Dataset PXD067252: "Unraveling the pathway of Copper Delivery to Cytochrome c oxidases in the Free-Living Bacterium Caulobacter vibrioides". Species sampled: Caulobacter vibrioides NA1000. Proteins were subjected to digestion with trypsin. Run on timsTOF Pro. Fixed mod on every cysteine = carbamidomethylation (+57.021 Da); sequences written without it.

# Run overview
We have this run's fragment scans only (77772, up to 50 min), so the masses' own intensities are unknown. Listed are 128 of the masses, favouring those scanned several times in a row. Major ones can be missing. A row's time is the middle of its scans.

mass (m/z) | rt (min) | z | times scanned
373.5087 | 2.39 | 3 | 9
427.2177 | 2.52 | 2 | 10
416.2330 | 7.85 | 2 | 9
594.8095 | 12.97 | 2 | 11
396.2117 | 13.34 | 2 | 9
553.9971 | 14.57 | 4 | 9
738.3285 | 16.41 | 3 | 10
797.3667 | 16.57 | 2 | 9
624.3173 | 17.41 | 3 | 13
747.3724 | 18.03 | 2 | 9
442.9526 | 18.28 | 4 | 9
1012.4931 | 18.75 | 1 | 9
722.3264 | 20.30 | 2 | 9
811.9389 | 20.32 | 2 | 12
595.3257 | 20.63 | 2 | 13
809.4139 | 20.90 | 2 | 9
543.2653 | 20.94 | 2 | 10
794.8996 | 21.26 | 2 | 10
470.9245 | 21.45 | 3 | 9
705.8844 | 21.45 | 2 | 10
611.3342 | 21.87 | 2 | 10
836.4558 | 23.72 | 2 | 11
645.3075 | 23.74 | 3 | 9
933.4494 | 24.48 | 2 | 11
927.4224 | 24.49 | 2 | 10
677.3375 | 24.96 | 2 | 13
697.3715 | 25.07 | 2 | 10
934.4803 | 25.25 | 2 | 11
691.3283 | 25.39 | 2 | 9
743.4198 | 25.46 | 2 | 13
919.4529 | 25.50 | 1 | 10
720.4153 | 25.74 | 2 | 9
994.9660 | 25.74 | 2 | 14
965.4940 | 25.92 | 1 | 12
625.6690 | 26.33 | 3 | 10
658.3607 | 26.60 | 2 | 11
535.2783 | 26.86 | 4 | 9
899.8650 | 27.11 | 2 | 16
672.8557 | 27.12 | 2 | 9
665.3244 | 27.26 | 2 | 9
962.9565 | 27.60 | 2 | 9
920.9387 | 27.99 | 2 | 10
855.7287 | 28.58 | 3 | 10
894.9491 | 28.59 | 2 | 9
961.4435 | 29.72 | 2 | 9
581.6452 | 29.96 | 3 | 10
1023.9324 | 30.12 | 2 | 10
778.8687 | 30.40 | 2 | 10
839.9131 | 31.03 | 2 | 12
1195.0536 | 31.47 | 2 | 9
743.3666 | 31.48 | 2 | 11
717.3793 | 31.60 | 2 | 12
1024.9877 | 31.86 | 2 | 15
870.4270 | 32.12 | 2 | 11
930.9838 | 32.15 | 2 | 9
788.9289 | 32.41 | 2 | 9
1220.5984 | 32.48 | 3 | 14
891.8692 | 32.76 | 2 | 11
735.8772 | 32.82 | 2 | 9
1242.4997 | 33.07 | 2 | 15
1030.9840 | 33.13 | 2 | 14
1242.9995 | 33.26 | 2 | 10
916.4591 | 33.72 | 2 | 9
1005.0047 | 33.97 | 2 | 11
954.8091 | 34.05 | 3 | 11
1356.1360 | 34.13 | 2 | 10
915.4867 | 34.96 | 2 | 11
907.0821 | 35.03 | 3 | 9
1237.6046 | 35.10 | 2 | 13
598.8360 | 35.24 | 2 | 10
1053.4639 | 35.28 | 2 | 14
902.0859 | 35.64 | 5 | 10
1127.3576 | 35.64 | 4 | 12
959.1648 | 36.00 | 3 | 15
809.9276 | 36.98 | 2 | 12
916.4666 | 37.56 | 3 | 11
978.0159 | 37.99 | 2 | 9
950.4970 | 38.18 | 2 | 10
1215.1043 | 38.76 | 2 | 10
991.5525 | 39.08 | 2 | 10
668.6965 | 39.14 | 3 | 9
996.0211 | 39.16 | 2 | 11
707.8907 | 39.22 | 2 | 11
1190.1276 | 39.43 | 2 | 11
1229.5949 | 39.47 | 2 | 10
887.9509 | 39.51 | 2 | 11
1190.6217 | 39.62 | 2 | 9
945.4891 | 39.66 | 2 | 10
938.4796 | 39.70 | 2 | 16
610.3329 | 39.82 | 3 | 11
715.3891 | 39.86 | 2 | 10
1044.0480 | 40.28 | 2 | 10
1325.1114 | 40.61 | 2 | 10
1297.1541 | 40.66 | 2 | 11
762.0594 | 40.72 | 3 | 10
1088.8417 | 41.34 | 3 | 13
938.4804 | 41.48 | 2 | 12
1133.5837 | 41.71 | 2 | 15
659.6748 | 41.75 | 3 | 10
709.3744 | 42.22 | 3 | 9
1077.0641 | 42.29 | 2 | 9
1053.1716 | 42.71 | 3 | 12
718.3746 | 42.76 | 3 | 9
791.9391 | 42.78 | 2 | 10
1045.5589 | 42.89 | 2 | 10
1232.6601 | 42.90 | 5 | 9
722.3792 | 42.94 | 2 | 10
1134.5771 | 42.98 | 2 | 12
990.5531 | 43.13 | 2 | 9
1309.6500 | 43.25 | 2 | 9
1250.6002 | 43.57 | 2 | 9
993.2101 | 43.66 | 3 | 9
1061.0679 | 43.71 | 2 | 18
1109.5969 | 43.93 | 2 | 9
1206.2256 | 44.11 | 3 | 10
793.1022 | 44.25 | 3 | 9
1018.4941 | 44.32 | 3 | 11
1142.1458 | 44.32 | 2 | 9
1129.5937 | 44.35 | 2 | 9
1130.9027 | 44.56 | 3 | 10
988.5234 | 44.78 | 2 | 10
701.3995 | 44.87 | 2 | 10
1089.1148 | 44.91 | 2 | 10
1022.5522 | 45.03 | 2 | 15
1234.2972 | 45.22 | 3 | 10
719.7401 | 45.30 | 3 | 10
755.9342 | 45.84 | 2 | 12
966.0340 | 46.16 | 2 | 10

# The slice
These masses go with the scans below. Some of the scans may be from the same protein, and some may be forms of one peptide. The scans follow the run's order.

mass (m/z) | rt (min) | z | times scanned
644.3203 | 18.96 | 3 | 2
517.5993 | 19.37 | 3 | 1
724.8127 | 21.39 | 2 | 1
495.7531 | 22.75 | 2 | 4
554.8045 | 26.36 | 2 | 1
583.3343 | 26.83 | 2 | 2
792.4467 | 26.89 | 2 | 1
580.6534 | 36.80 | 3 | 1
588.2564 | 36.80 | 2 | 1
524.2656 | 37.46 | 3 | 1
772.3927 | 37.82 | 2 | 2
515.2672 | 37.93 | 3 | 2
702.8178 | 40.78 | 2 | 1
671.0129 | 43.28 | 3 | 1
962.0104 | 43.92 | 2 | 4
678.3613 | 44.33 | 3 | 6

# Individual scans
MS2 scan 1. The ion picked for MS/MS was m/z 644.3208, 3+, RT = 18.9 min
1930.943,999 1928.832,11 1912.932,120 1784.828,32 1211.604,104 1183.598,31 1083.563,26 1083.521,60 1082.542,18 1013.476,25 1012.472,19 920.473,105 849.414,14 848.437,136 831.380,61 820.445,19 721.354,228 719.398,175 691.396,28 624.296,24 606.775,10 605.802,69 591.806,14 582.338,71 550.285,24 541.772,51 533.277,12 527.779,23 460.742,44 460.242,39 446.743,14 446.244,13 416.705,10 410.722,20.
Match: LRPSAGHEAYQPYAQDK
Probability: 0.99
Other contenders: -
Protein: Homogentisate 1,2-dioxygenase (hmgA, B8H072)
Fragment annotation: 460.24 b9++, 460.74 b9++ isotope, 541.77 b10++, 582.34 b6, 605.80 b11++, 606.78 y10++, 624.30 y5, 691.40 a7, 719.40 b7, 721.35 y6, 820.45 a8, 831.38 y15++, 848.44 b8, 849.41 y7, 1012.47 y8, 1082.54 b10, 1083.52 y9, 1784.83 b16, 1930.94 prec

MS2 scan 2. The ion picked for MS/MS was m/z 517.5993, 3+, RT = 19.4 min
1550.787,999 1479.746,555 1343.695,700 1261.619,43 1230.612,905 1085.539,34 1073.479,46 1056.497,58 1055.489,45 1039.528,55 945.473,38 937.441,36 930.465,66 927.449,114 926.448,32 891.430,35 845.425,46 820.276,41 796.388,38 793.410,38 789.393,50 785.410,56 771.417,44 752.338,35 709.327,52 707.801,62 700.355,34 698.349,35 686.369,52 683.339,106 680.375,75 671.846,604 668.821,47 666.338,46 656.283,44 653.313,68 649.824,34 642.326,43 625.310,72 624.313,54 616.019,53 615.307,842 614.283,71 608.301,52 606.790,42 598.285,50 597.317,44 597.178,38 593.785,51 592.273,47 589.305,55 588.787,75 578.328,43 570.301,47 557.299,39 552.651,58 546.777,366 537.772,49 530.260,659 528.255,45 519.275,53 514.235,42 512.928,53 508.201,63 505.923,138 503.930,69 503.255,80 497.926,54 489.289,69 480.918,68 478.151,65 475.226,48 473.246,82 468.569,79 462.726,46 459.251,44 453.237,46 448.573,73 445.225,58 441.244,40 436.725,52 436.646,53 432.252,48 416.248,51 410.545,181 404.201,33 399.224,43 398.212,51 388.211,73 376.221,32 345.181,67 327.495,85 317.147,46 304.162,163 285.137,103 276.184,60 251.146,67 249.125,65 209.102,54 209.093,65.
Match: AHLHFTTGRPEER
Probability: 0.99
Other contenders: -
Protein: Bifunctional uridylyltransferase/uridylyl-removing enzyme (glnD, B8GWX0)
Fragment annotation: 209.10 b2, 249.13 int(FT), 285.14 int(HF), 304.16 y2, 345.18 b6-H2O++, 388.21 int(HLH), 441.24 b4-H2O, 459.25 b4, 473.25 y8++, 530.26 y4, 537.77 y9-H2O++, 546.78 y9++, 606.79 y10-NH3++, 615.31 y10++, 624.31 b11++, 671.85 y11++, 686.37 y5, 927.45 y8-H2O, 945.47 y8, 1230.61 b11-NH3, 1479.75 y12, 1550.79 prec

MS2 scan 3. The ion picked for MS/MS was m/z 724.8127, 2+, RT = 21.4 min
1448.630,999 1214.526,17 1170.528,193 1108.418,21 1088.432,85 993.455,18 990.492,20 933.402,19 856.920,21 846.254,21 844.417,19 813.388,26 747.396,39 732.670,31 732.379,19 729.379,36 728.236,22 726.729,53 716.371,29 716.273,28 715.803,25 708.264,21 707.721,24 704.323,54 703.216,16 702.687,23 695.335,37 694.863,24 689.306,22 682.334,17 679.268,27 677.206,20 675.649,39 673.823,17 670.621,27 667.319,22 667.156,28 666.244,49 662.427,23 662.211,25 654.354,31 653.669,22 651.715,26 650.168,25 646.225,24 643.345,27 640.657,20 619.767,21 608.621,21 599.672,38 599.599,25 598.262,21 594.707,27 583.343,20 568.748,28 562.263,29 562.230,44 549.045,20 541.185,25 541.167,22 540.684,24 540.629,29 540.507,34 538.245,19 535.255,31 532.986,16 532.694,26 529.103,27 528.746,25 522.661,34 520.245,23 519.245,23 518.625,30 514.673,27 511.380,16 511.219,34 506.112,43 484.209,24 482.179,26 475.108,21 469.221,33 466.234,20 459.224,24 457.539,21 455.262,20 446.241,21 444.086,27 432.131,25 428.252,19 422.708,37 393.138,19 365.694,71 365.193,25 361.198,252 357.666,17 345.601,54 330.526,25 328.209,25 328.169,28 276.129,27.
Match: YDNPDDRPDWR
Probability: 0.98
Other contenders: -
Protein: Exonuclease-endonuclease-phosphatase (EEP1) protein (CCNA_00905, A0A0H3C6L5)
Fragment annotation: 361.20 y2, 365.19 y5++, 393.14 b3, 422.71 y6++, 528.75 y8++, 703.22 b6-NH3, 715.80 prec-H2O++, 729.38 y5, 1088.43 b9, 1170.53 y9

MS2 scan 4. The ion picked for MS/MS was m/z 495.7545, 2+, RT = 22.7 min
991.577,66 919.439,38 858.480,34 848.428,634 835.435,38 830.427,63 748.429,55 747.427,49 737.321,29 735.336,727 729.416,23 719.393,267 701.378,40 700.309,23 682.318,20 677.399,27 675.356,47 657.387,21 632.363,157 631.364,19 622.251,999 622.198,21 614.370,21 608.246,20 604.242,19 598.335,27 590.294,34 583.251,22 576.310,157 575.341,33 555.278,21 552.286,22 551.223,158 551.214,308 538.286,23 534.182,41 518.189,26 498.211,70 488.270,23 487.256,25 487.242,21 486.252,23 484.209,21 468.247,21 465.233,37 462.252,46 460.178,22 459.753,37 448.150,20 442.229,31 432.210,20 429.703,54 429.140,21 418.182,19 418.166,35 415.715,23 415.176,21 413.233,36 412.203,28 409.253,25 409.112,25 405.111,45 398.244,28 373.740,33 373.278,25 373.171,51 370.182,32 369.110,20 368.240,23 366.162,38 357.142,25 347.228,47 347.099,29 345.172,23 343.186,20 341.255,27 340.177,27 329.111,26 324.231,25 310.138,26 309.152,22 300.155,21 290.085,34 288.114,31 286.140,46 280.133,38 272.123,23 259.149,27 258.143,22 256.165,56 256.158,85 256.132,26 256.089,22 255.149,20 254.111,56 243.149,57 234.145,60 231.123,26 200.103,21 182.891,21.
Match: AALLADCEK
Probability: 0.90
Other contenders: -
Protein: tRNA N6-adenosine threonylcarbamoyltransferase (tsaD, Q9ABZ9)
Fragment annotation: 256.17 b3, 258.14 y2-H2O, 300.16 int(LAD), 405.11 int(DCE), 415.72 y7-H2O++, 418.18 y3-H2O, 487.24 prec-NH3++, 534.18 y4-NH3, 551.21 y4, 604.24 y5-H2O, 622.25 y5, 735.34 y6, 848.43 y7

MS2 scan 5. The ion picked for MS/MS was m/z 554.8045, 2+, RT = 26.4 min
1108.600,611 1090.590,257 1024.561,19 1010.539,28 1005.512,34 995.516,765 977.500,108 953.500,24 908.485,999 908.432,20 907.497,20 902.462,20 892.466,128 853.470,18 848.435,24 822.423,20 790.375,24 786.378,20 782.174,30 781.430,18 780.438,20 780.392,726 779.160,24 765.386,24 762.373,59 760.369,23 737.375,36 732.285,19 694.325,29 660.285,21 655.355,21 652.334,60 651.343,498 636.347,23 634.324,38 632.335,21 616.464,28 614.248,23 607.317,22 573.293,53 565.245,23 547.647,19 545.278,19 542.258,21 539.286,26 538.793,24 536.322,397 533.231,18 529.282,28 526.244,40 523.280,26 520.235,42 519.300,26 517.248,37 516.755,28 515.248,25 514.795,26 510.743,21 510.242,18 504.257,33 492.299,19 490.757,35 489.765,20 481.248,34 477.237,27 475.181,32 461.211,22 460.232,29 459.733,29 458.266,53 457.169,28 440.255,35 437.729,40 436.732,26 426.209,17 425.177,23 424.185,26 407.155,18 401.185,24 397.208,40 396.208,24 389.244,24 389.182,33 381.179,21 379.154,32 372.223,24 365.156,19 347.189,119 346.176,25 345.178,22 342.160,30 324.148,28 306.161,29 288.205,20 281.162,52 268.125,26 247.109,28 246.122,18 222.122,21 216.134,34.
Match: LSKEDFTIR
Probability: 0.99
Other contenders: -
Protein: Bifunctional uridylyltransferase/uridylyl-removing enzyme (glnD, B8GWX0)
Fragment annotation: 216.13 int(SK), 288.21 y2, 345.18 int(SKE), 372.22 y3-NH3, 389.24 y3, 440.26 b4-H2O, 458.27 b4, 477.24 int(DFTI), 519.30 y4-NH3, 536.32 y4, 573.29 b5, 634.32 y5-NH3, 651.34 y5, 762.37 y6-H2O, 780.39 y6, 908.49 y7, 977.50 y8-H2O, 995.52 y8, 1108.60 prec

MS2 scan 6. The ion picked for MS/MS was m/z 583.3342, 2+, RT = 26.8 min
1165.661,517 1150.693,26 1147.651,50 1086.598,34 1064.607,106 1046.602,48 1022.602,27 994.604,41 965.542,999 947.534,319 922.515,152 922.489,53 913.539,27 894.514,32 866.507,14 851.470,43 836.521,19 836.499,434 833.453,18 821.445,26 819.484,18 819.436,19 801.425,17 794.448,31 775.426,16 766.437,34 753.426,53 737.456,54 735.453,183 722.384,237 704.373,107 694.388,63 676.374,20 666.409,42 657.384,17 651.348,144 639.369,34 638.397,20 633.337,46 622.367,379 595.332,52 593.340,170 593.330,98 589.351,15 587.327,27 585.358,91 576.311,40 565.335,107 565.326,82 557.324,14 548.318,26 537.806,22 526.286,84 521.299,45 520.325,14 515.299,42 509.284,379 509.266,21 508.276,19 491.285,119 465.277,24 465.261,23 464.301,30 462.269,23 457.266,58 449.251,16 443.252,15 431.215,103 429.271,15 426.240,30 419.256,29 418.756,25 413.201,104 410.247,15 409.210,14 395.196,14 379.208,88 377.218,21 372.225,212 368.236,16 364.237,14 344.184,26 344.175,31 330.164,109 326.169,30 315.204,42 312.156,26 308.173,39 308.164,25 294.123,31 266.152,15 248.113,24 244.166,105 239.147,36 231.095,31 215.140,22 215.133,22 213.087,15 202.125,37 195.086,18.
Match: TVETLLHGAPK
Probability: 0.50
Other contenders: TVETILHGAPK (prob. 0.50)
The I/L forms fit the peaks equally well.
Protein: Fumarylacetoacetase superfamily protein (CCNA_02614, A0A0H3CB03)
Fragment annotation (best match): 215.14 int(TL), 244.17 y2, 308.17 int(LHG), 312.16 b3-H2O, 315.20 y3, 330.16 b3, 344.18 int(ETL), 364.24 int(LLH), 368.24 y7++, 372.23 y4, 379.21 int(LHGA), 410.25 y8-NH3++, 413.20 b4-H2O, 418.76 y8++, 426.24 b8++, 431.22 b4, 443.25 int(VETL), 457.27 int(ETLL), 509.28 y5, 526.29 b5-H2O, 622.37 y6, 639.37 b6-H2O, 657.38 b6, 735.45 y7, 794.45 b7, 819.48 y8-NH3, 833.45 b8-H2O, 836.50 y8, 851.47 b8, 922.49 b9, 947.53 y9-H2O, 965.54 y9, 1046.60 y10-H2O, 1064.61 y10, 1165.66 prec

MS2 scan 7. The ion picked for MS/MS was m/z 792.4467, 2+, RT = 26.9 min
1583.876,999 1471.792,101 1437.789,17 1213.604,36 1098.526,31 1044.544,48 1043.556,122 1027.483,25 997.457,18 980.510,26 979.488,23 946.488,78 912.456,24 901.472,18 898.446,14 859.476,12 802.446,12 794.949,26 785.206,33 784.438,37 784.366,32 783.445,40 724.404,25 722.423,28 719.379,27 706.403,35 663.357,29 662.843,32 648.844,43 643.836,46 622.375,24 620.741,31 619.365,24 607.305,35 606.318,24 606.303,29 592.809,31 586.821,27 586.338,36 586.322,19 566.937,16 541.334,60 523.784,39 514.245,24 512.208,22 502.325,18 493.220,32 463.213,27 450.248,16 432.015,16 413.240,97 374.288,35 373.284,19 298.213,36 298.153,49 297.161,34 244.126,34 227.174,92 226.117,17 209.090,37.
Match: LIADKPSHGYELIK
Probability: 0.98
Other contenders: -
Protein: PadR-family transcriptional regulator (CCNA_03805, A0A0H3CG28)
Fragment annotation: 227.17 b2, 298.21 b3, 373.28 y3, 413.24 b4, 450.25 int(KPSH), 502.33 y4, 541.33 b5, 586.32 y10++, 586.82 y10++ isotope, 606.30 b11++, 643.84 y11++, 662.84 b12++, 719.38 b13++, 783.45 prec-H2O++, 859.48 y7, 901.47 b9-H2O, 946.49 y8, 1043.56 y9, 1437.79 b13, 1583.88 prec

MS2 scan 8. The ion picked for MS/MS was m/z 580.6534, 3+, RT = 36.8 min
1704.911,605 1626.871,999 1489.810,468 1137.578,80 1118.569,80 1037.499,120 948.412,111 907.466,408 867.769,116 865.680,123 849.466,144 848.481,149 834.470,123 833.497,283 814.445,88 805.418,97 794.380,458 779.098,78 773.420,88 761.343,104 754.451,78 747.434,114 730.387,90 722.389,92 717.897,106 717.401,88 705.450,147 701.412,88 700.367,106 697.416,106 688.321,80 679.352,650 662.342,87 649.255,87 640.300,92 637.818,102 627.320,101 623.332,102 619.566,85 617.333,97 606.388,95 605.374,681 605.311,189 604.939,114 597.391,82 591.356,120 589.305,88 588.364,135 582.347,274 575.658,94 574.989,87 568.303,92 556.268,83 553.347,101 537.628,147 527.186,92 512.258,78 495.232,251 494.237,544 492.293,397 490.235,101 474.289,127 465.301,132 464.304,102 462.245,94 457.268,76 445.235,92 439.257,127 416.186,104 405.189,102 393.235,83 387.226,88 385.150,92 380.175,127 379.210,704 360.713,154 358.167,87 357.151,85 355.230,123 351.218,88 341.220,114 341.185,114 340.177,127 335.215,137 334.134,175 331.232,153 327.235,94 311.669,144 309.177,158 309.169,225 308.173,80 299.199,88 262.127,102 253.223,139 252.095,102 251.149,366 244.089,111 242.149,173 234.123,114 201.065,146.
Match: LHGALLVELDGKDFGR
Probability: 0.99
Other contenders: -
Protein: Fumarylacetoacetase superfamily protein (CCNA_02614, A0A0H3CB03)
Fragment annotation: 242.15 int(GAL), 251.15 b2, 308.17 b3, 311.67 y5++, 340.18 y6++, 379.21 b4, 445.24 y8-H2O++, 474.29 b5-H2O, 492.29 b5, 494.24 y4, 605.31 y5-NH3, 605.37 b6, 679.35 y6, 794.38 y7, 805.42 y15-NH3++, 833.50 b8, 907.47 y8, 1118.57 y10-NH3, 1489.81 y14, 1626.87 y15

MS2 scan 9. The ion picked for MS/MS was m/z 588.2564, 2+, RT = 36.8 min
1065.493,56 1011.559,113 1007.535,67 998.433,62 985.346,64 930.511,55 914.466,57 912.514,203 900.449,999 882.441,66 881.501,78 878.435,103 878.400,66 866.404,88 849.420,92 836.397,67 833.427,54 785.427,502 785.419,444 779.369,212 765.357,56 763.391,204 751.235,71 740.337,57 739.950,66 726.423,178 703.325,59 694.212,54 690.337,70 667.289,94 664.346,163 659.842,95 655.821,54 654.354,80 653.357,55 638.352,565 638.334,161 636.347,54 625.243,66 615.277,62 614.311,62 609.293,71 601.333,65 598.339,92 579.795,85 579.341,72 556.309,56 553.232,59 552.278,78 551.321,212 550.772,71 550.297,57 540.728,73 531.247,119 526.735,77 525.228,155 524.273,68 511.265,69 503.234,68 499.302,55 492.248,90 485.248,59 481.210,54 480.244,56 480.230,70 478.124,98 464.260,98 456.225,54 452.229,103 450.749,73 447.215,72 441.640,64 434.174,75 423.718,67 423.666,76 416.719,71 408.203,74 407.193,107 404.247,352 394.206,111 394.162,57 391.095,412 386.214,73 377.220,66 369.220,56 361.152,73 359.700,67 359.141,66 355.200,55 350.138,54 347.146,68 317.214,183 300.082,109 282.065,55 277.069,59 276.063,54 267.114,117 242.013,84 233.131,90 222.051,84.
Match: DCDFSFSGLK
Probability: 0.99
Other contenders: -
Protein: tRNA N6-adenosine threonylcarbamoyltransferase (tsaD, Q9ABZ9)
Fragment annotation: 276.06 b2, 317.21 y3, 391.10 b3, 404.25 y4, 551.32 y5, 638.35 y6, 785.42 y7, 882.44 y8-H2O, 900.45 y8

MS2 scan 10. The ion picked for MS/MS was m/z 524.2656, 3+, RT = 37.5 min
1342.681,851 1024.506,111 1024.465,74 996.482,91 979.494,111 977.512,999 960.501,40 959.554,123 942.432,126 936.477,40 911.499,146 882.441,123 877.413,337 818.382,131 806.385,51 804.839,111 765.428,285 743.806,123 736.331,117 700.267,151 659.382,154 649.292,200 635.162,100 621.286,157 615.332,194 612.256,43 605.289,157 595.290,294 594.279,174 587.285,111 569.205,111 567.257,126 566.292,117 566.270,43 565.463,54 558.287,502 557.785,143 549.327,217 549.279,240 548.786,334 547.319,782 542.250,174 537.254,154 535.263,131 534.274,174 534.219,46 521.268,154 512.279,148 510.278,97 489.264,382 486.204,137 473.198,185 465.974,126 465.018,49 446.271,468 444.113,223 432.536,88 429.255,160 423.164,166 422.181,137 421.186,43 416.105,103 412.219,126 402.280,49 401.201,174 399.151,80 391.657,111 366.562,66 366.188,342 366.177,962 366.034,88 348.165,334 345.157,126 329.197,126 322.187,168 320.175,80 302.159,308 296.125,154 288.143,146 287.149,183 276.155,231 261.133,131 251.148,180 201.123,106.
Match: DLDLHPDAFTAVTR
Probability: 0.99
Other contenders: -
Protein: Bifunctional uridylyltransferase/uridylyl-removing enzyme (glnD, B8GWX0)
Fragment annotation: 201.12 a2, 366.18 int(DLH), 421.19 int(HPDA), 446.27 y4, 489.26 y9++, 547.32 y5, 548.79 y10-H2O++, 549.28 y10-NH3++, 557.79 y10++, 566.29 a5, 594.28 b5, 765.43 y7, 877.41 b8, 977.51 y9, 996.48 a9, 1024.47 b9, 1342.68 y12

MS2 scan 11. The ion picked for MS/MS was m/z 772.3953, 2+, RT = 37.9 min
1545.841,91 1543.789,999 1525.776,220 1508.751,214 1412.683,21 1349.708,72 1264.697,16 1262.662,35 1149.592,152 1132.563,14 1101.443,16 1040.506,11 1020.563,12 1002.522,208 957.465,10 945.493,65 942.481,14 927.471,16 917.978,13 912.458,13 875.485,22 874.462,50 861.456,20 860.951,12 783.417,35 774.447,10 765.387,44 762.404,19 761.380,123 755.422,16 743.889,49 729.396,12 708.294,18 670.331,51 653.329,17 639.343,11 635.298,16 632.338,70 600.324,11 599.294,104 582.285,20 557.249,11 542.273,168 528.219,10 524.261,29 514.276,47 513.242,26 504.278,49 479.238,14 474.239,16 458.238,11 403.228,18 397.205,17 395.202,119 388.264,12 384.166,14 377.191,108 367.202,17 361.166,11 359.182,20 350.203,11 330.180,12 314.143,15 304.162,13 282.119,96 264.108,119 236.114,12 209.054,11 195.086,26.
Match: GHSIFGAIEQTVER
Probability: 0.99
Other contenders: -
Protein: Fumarylacetoacetase superfamily protein (CCNA_02614, A0A0H3CB03)
Fragment annotation: 195.09 b2, 264.11 b3-H2O, 282.12 b3, 304.16 y2, 377.19 b4-H2O, 395.20 b4, 403.23 y3, 504.28 y4, 514.28 a5, 524.26 b5-H2O, 542.27 b5, 599.29 b6, 632.34 y5, 670.33 b7, 743.89 y13++, 755.42 a8, 761.38 y6, 783.42 b8, 874.46 y7, 912.46 b9, 945.49 y8, 1002.52 y9, 1040.51 b10, 1132.56 y10-NH3, 1149.59 y10, 1262.66 y11, 1349.71 y12, 1543.79 prec

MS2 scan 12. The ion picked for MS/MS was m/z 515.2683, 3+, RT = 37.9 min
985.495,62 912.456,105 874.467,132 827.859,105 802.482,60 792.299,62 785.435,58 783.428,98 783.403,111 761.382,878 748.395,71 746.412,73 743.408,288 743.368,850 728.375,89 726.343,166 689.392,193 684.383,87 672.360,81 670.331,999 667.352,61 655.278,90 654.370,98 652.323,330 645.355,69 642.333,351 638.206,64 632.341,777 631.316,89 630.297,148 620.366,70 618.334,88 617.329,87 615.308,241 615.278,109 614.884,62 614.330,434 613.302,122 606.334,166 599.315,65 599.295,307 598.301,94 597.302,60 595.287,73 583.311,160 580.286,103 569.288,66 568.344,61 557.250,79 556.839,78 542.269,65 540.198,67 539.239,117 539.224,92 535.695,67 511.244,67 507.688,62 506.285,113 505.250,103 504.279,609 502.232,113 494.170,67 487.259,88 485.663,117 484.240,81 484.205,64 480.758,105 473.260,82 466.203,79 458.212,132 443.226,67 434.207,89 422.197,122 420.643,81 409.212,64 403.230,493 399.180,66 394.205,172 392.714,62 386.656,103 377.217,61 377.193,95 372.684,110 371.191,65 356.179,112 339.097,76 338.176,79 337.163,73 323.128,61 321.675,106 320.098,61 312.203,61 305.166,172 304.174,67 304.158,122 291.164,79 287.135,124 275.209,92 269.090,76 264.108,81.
The same neutral mass as scan 11, in a different charge state and at about the same time. Recurring here: scan 11's b8, b9, y2, y3, y4, y5, y6 and y7.
Match: GHSIFGAIEQTVER
Probability: 0.99
Other contenders: -
Protein: Fumarylacetoacetase superfamily protein (CCNA_02614, A0A0H3CB03)
Fragment annotation: 264.11 b3-H2O, 287.14 y2-NH3, 304.16 y2, 371.19 int(IEQ), 372.68 y6-NH3++, 377.19 b4-H2O, 403.23 y3, 473.26 y8++, 487.26 y4-NH3, 504.28 y4, 542.27 b5, 599.30 b6, 614.33 y5-H2O, 615.31 y5-NH3, 632.34 y5, 642.33 a7, 652.32 b7-H2O, 670.33 b7, 743.37 y6-H2O, 761.38 y6, 783.40 b8, 874.47 y7, 912.46 b9, 985.50 y9-NH3

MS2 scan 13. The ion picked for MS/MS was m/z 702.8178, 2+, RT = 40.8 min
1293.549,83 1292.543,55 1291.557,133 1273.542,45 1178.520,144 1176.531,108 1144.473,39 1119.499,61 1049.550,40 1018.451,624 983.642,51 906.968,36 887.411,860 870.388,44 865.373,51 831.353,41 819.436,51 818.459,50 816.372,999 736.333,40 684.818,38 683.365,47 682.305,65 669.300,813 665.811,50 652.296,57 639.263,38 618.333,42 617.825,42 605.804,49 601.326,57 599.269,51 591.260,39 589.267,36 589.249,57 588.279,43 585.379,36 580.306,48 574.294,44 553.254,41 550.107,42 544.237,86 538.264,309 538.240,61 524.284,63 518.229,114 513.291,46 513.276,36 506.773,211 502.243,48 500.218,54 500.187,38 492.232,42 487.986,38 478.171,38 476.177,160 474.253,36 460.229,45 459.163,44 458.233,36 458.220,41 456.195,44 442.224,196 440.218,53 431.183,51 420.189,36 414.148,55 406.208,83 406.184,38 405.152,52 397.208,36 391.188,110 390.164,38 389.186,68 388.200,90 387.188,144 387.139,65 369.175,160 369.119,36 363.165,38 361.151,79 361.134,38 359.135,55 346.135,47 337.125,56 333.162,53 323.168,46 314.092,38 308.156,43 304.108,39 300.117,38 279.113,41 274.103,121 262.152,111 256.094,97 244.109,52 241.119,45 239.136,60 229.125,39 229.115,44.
Match: IDGTMAFMFESR
Probability: 0.99
Other contenders: -
Protein: Homogentisate 1,2-dioxygenase (hmgA, B8H072)
Fragment annotation: 256.09 int(DGT-H2O), 262.15 y2, 274.10 int(DGT), 369.18 b4-H2O, 387.19 b4, 500.22 b5-H2O, 518.23 b5, 538.26 y4, 589.27 b6, 669.30 y5, 736.33 b7, 816.37 y6, 870.39 y7-NH3, 887.41 y7, 1018.45 y8, 1119.50 y9, 1176.53 y10, 1273.54 y11-H2O, 1291.56 y11

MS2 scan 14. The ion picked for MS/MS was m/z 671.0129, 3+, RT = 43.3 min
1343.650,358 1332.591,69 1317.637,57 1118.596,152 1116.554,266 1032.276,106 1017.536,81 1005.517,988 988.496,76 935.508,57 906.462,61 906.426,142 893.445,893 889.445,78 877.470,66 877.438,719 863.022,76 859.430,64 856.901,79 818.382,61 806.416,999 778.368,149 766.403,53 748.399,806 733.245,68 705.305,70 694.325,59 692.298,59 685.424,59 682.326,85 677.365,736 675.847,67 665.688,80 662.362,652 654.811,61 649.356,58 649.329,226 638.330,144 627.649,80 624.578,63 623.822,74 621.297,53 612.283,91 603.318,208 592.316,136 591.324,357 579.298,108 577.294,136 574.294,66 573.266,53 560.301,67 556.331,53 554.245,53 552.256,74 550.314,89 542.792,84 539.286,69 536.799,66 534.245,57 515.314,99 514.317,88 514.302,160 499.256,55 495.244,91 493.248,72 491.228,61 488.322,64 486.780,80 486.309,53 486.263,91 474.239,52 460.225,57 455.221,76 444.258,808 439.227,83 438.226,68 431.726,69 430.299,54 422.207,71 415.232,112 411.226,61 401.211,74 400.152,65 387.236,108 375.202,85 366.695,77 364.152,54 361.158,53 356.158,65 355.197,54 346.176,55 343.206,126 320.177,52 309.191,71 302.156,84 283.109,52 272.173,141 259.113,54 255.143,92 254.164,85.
Match: VPFGLYAEQLSGSAFTAPR
Probability: 0.98
Other contenders: -
Protein: Homogentisate 1,2-dioxygenase (hmgA, B8H072)
Fragment annotation: 255.14 y2-NH3, 272.17 y2, 343.21 y3, 364.15 int(YAE), 375.20 y7++, 401.21 b4, 415.23 int(PFGL), 438.23 y9-H2O++, 444.26 y4, 486.31 a5, 514.30 b5, 574.29 y5-NH3, 591.32 y5, 662.36 y6, 677.37 b6, 748.40 b7, 806.42 y8, 859.43 b8-H2O, 877.44 b8, 893.45 y9, 988.50 b9-NH3, 1005.52 b9, 1118.60 b10, 1317.64 y13-NH3

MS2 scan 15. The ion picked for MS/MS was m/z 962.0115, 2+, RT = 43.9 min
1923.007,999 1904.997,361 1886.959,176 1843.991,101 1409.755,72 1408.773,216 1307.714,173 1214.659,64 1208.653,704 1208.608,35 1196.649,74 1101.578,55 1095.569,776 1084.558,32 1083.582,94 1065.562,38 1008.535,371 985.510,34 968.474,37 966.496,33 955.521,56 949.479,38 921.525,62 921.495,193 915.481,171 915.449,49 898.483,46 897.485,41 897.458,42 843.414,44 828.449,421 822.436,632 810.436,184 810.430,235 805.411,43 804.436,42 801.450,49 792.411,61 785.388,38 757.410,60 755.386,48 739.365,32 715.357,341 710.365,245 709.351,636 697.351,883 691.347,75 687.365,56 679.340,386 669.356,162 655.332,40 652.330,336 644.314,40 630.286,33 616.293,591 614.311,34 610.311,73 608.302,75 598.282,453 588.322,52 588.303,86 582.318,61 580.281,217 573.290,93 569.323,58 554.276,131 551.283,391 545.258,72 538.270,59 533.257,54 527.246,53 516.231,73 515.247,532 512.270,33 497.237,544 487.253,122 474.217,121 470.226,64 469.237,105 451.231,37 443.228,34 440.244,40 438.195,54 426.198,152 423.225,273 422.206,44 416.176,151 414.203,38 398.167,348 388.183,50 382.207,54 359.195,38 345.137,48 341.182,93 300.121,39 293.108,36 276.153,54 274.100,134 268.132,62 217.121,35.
Match: AADGTVTVLSSVIGTQFEK
Probability: 0.99
Other contenders: -
Protein: tRNA N6-adenosine threonylcarbamoyltransferase (tsaD, Q9ABZ9)
Fragment annotation: 276.15 y2, 345.14 int(ADGT), 359.20 int(GTVT), 388.18 a5, 398.17 b5-H2O, 416.18 b5, 423.23 y3, 487.25 a6, 497.24 b6-H2O, 515.25 b6, 551.28 y4, 598.28 b7-H2O, 616.29 b7, 652.33 y5, 687.37 a8, 691.35 y6-H2O, 697.35 b8-H2O, 709.35 y6, 715.36 b8, 804.44 y7-H2O, 805.41 y7-NH3, 810.44 b9-H2O, 822.44 y7, 828.45 b9, 897.46 b10-H2O, 915.48 b10, 921.50 y8, 1008.54 y9, 1083.58 b12-H2O, 1095.57 y10, 1101.58 b12, 1196.65 b13-H2O, 1208.65 y11, 1214.66 b13, 1307.71 y12, 1408.77 y13, 1923.01 prec

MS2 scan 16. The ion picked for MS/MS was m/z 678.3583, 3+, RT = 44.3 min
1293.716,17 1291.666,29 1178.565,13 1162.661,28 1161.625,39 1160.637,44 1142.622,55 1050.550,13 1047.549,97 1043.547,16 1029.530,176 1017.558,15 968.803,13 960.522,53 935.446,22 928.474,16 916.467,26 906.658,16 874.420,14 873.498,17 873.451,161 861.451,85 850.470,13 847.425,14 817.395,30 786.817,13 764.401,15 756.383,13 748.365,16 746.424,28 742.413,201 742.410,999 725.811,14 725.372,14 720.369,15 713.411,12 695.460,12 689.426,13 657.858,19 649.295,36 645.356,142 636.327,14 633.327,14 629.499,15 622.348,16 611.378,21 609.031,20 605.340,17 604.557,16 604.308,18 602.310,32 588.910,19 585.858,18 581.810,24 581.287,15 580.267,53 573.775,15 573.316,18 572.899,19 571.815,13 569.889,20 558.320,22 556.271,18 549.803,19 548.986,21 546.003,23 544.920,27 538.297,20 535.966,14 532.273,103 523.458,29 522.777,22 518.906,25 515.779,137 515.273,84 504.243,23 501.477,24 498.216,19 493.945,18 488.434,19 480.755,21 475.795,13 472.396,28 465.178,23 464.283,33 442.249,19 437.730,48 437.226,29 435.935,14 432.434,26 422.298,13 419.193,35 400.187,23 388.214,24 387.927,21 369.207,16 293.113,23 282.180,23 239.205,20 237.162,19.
Match: LVDDHPLAVSIMPLIEDR
Probability: 0.90
Other contenders: -
Protein: Bifunctional uridylyltransferase/uridylyl-removing enzyme (glnD, B8GWX0)
Fragment annotation: 282.18 int(PLA), 419.19 y3, 437.23 y7++, 480.76 b9++, 515.27 b10-H2O++, 532.27 y4, 571.82 b11-H2O++, 580.27 b5, 622.35 y11++, 645.36 y5, 725.37 y6-NH3, 742.41 y6, 861.45 b8, 873.45 y7, 960.52 b9, 1029.53 b10-H2O, 1047.55 b10, 1142.62 b11-H2O, 1160.64 b11, 1291.67 b12

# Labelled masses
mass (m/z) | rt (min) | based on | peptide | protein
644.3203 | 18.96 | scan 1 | LRPSAGHEAYQPYAQDK | hmgA
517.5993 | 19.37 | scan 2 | AHLHFTTGRPEER | glnD
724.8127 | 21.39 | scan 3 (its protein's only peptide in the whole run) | YDNPDDRPDWR | Exonuclease-endonuclease-phosphatase (EEP1) protein (A0A0H3C6L5) (rests on one peptide)
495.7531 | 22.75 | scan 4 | AALLADCEK | tsaD
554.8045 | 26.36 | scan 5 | LSKEDFTIR | glnD
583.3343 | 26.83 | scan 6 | TVETLLHGAPK (I or L uncertain) | Fumarylacetoacetase superfamily protein (A0A0H3CB03)
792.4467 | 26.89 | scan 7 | LIADKPSHGYELIK | PadR-family transcriptional regulator (A0A0H3CG28)
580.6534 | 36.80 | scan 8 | LHGALLVELDGKDFGR | Fumarylacetoacetase superfamily protein (A0A0H3CB03)
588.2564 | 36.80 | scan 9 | DCDFSFSGLK | tsaD
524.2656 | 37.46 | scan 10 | DLDLHPDAFTAVTR | glnD
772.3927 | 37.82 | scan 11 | GHSIFGAIEQTVER | Fumarylacetoacetase superfamily protein (A0A0H3CB03)
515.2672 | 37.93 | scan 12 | GHSIFGAIEQTVER | Fumarylacetoacetase superfamily protein (A0A0H3CB03)
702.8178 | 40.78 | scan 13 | IDGTMAFMFESR | hmgA
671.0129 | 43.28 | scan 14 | VPFGLYAEQLSGSAFTAPR | hmgA
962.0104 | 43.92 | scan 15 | AADGTVTVLSSVIGTQFEK | tsaD
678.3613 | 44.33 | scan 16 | LVDDHPLAVSIMPLIEDR | glnD

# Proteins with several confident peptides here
- Scans 1, 13 and 14: 3 peptides of Homogentisate 1,2-dioxygenase (hmgA, B8H072). These scans cover residues 32-50, 61-77 and 382-393 of its 425 residues.
- Scans 2, 5, 10 and 16: 4 peptides of Bifunctional uridylyltransferase/uridylyl-removing enzyme (glnD, B8GWX0). These scans cover residues 168-176, 292-304, 417-430 and 515-532 of its 940 residues.
- Scans 4, 9 and 15: 3 peptides of tRNA N6-adenosine threonylcarbamoyltransferase (tsaD, Q9ABZ9). These scans cover residues 29-47, 217-226 and 293-301 of its 367 residues.
- Scans 6, 8, 11 and 12: 3 peptides of Fumarylacetoacetase superfamily protein (CCNA_02614, A0A0H3CB03). These scans cover residues 214-229, 292-302 and 321-334 of its 335 residues.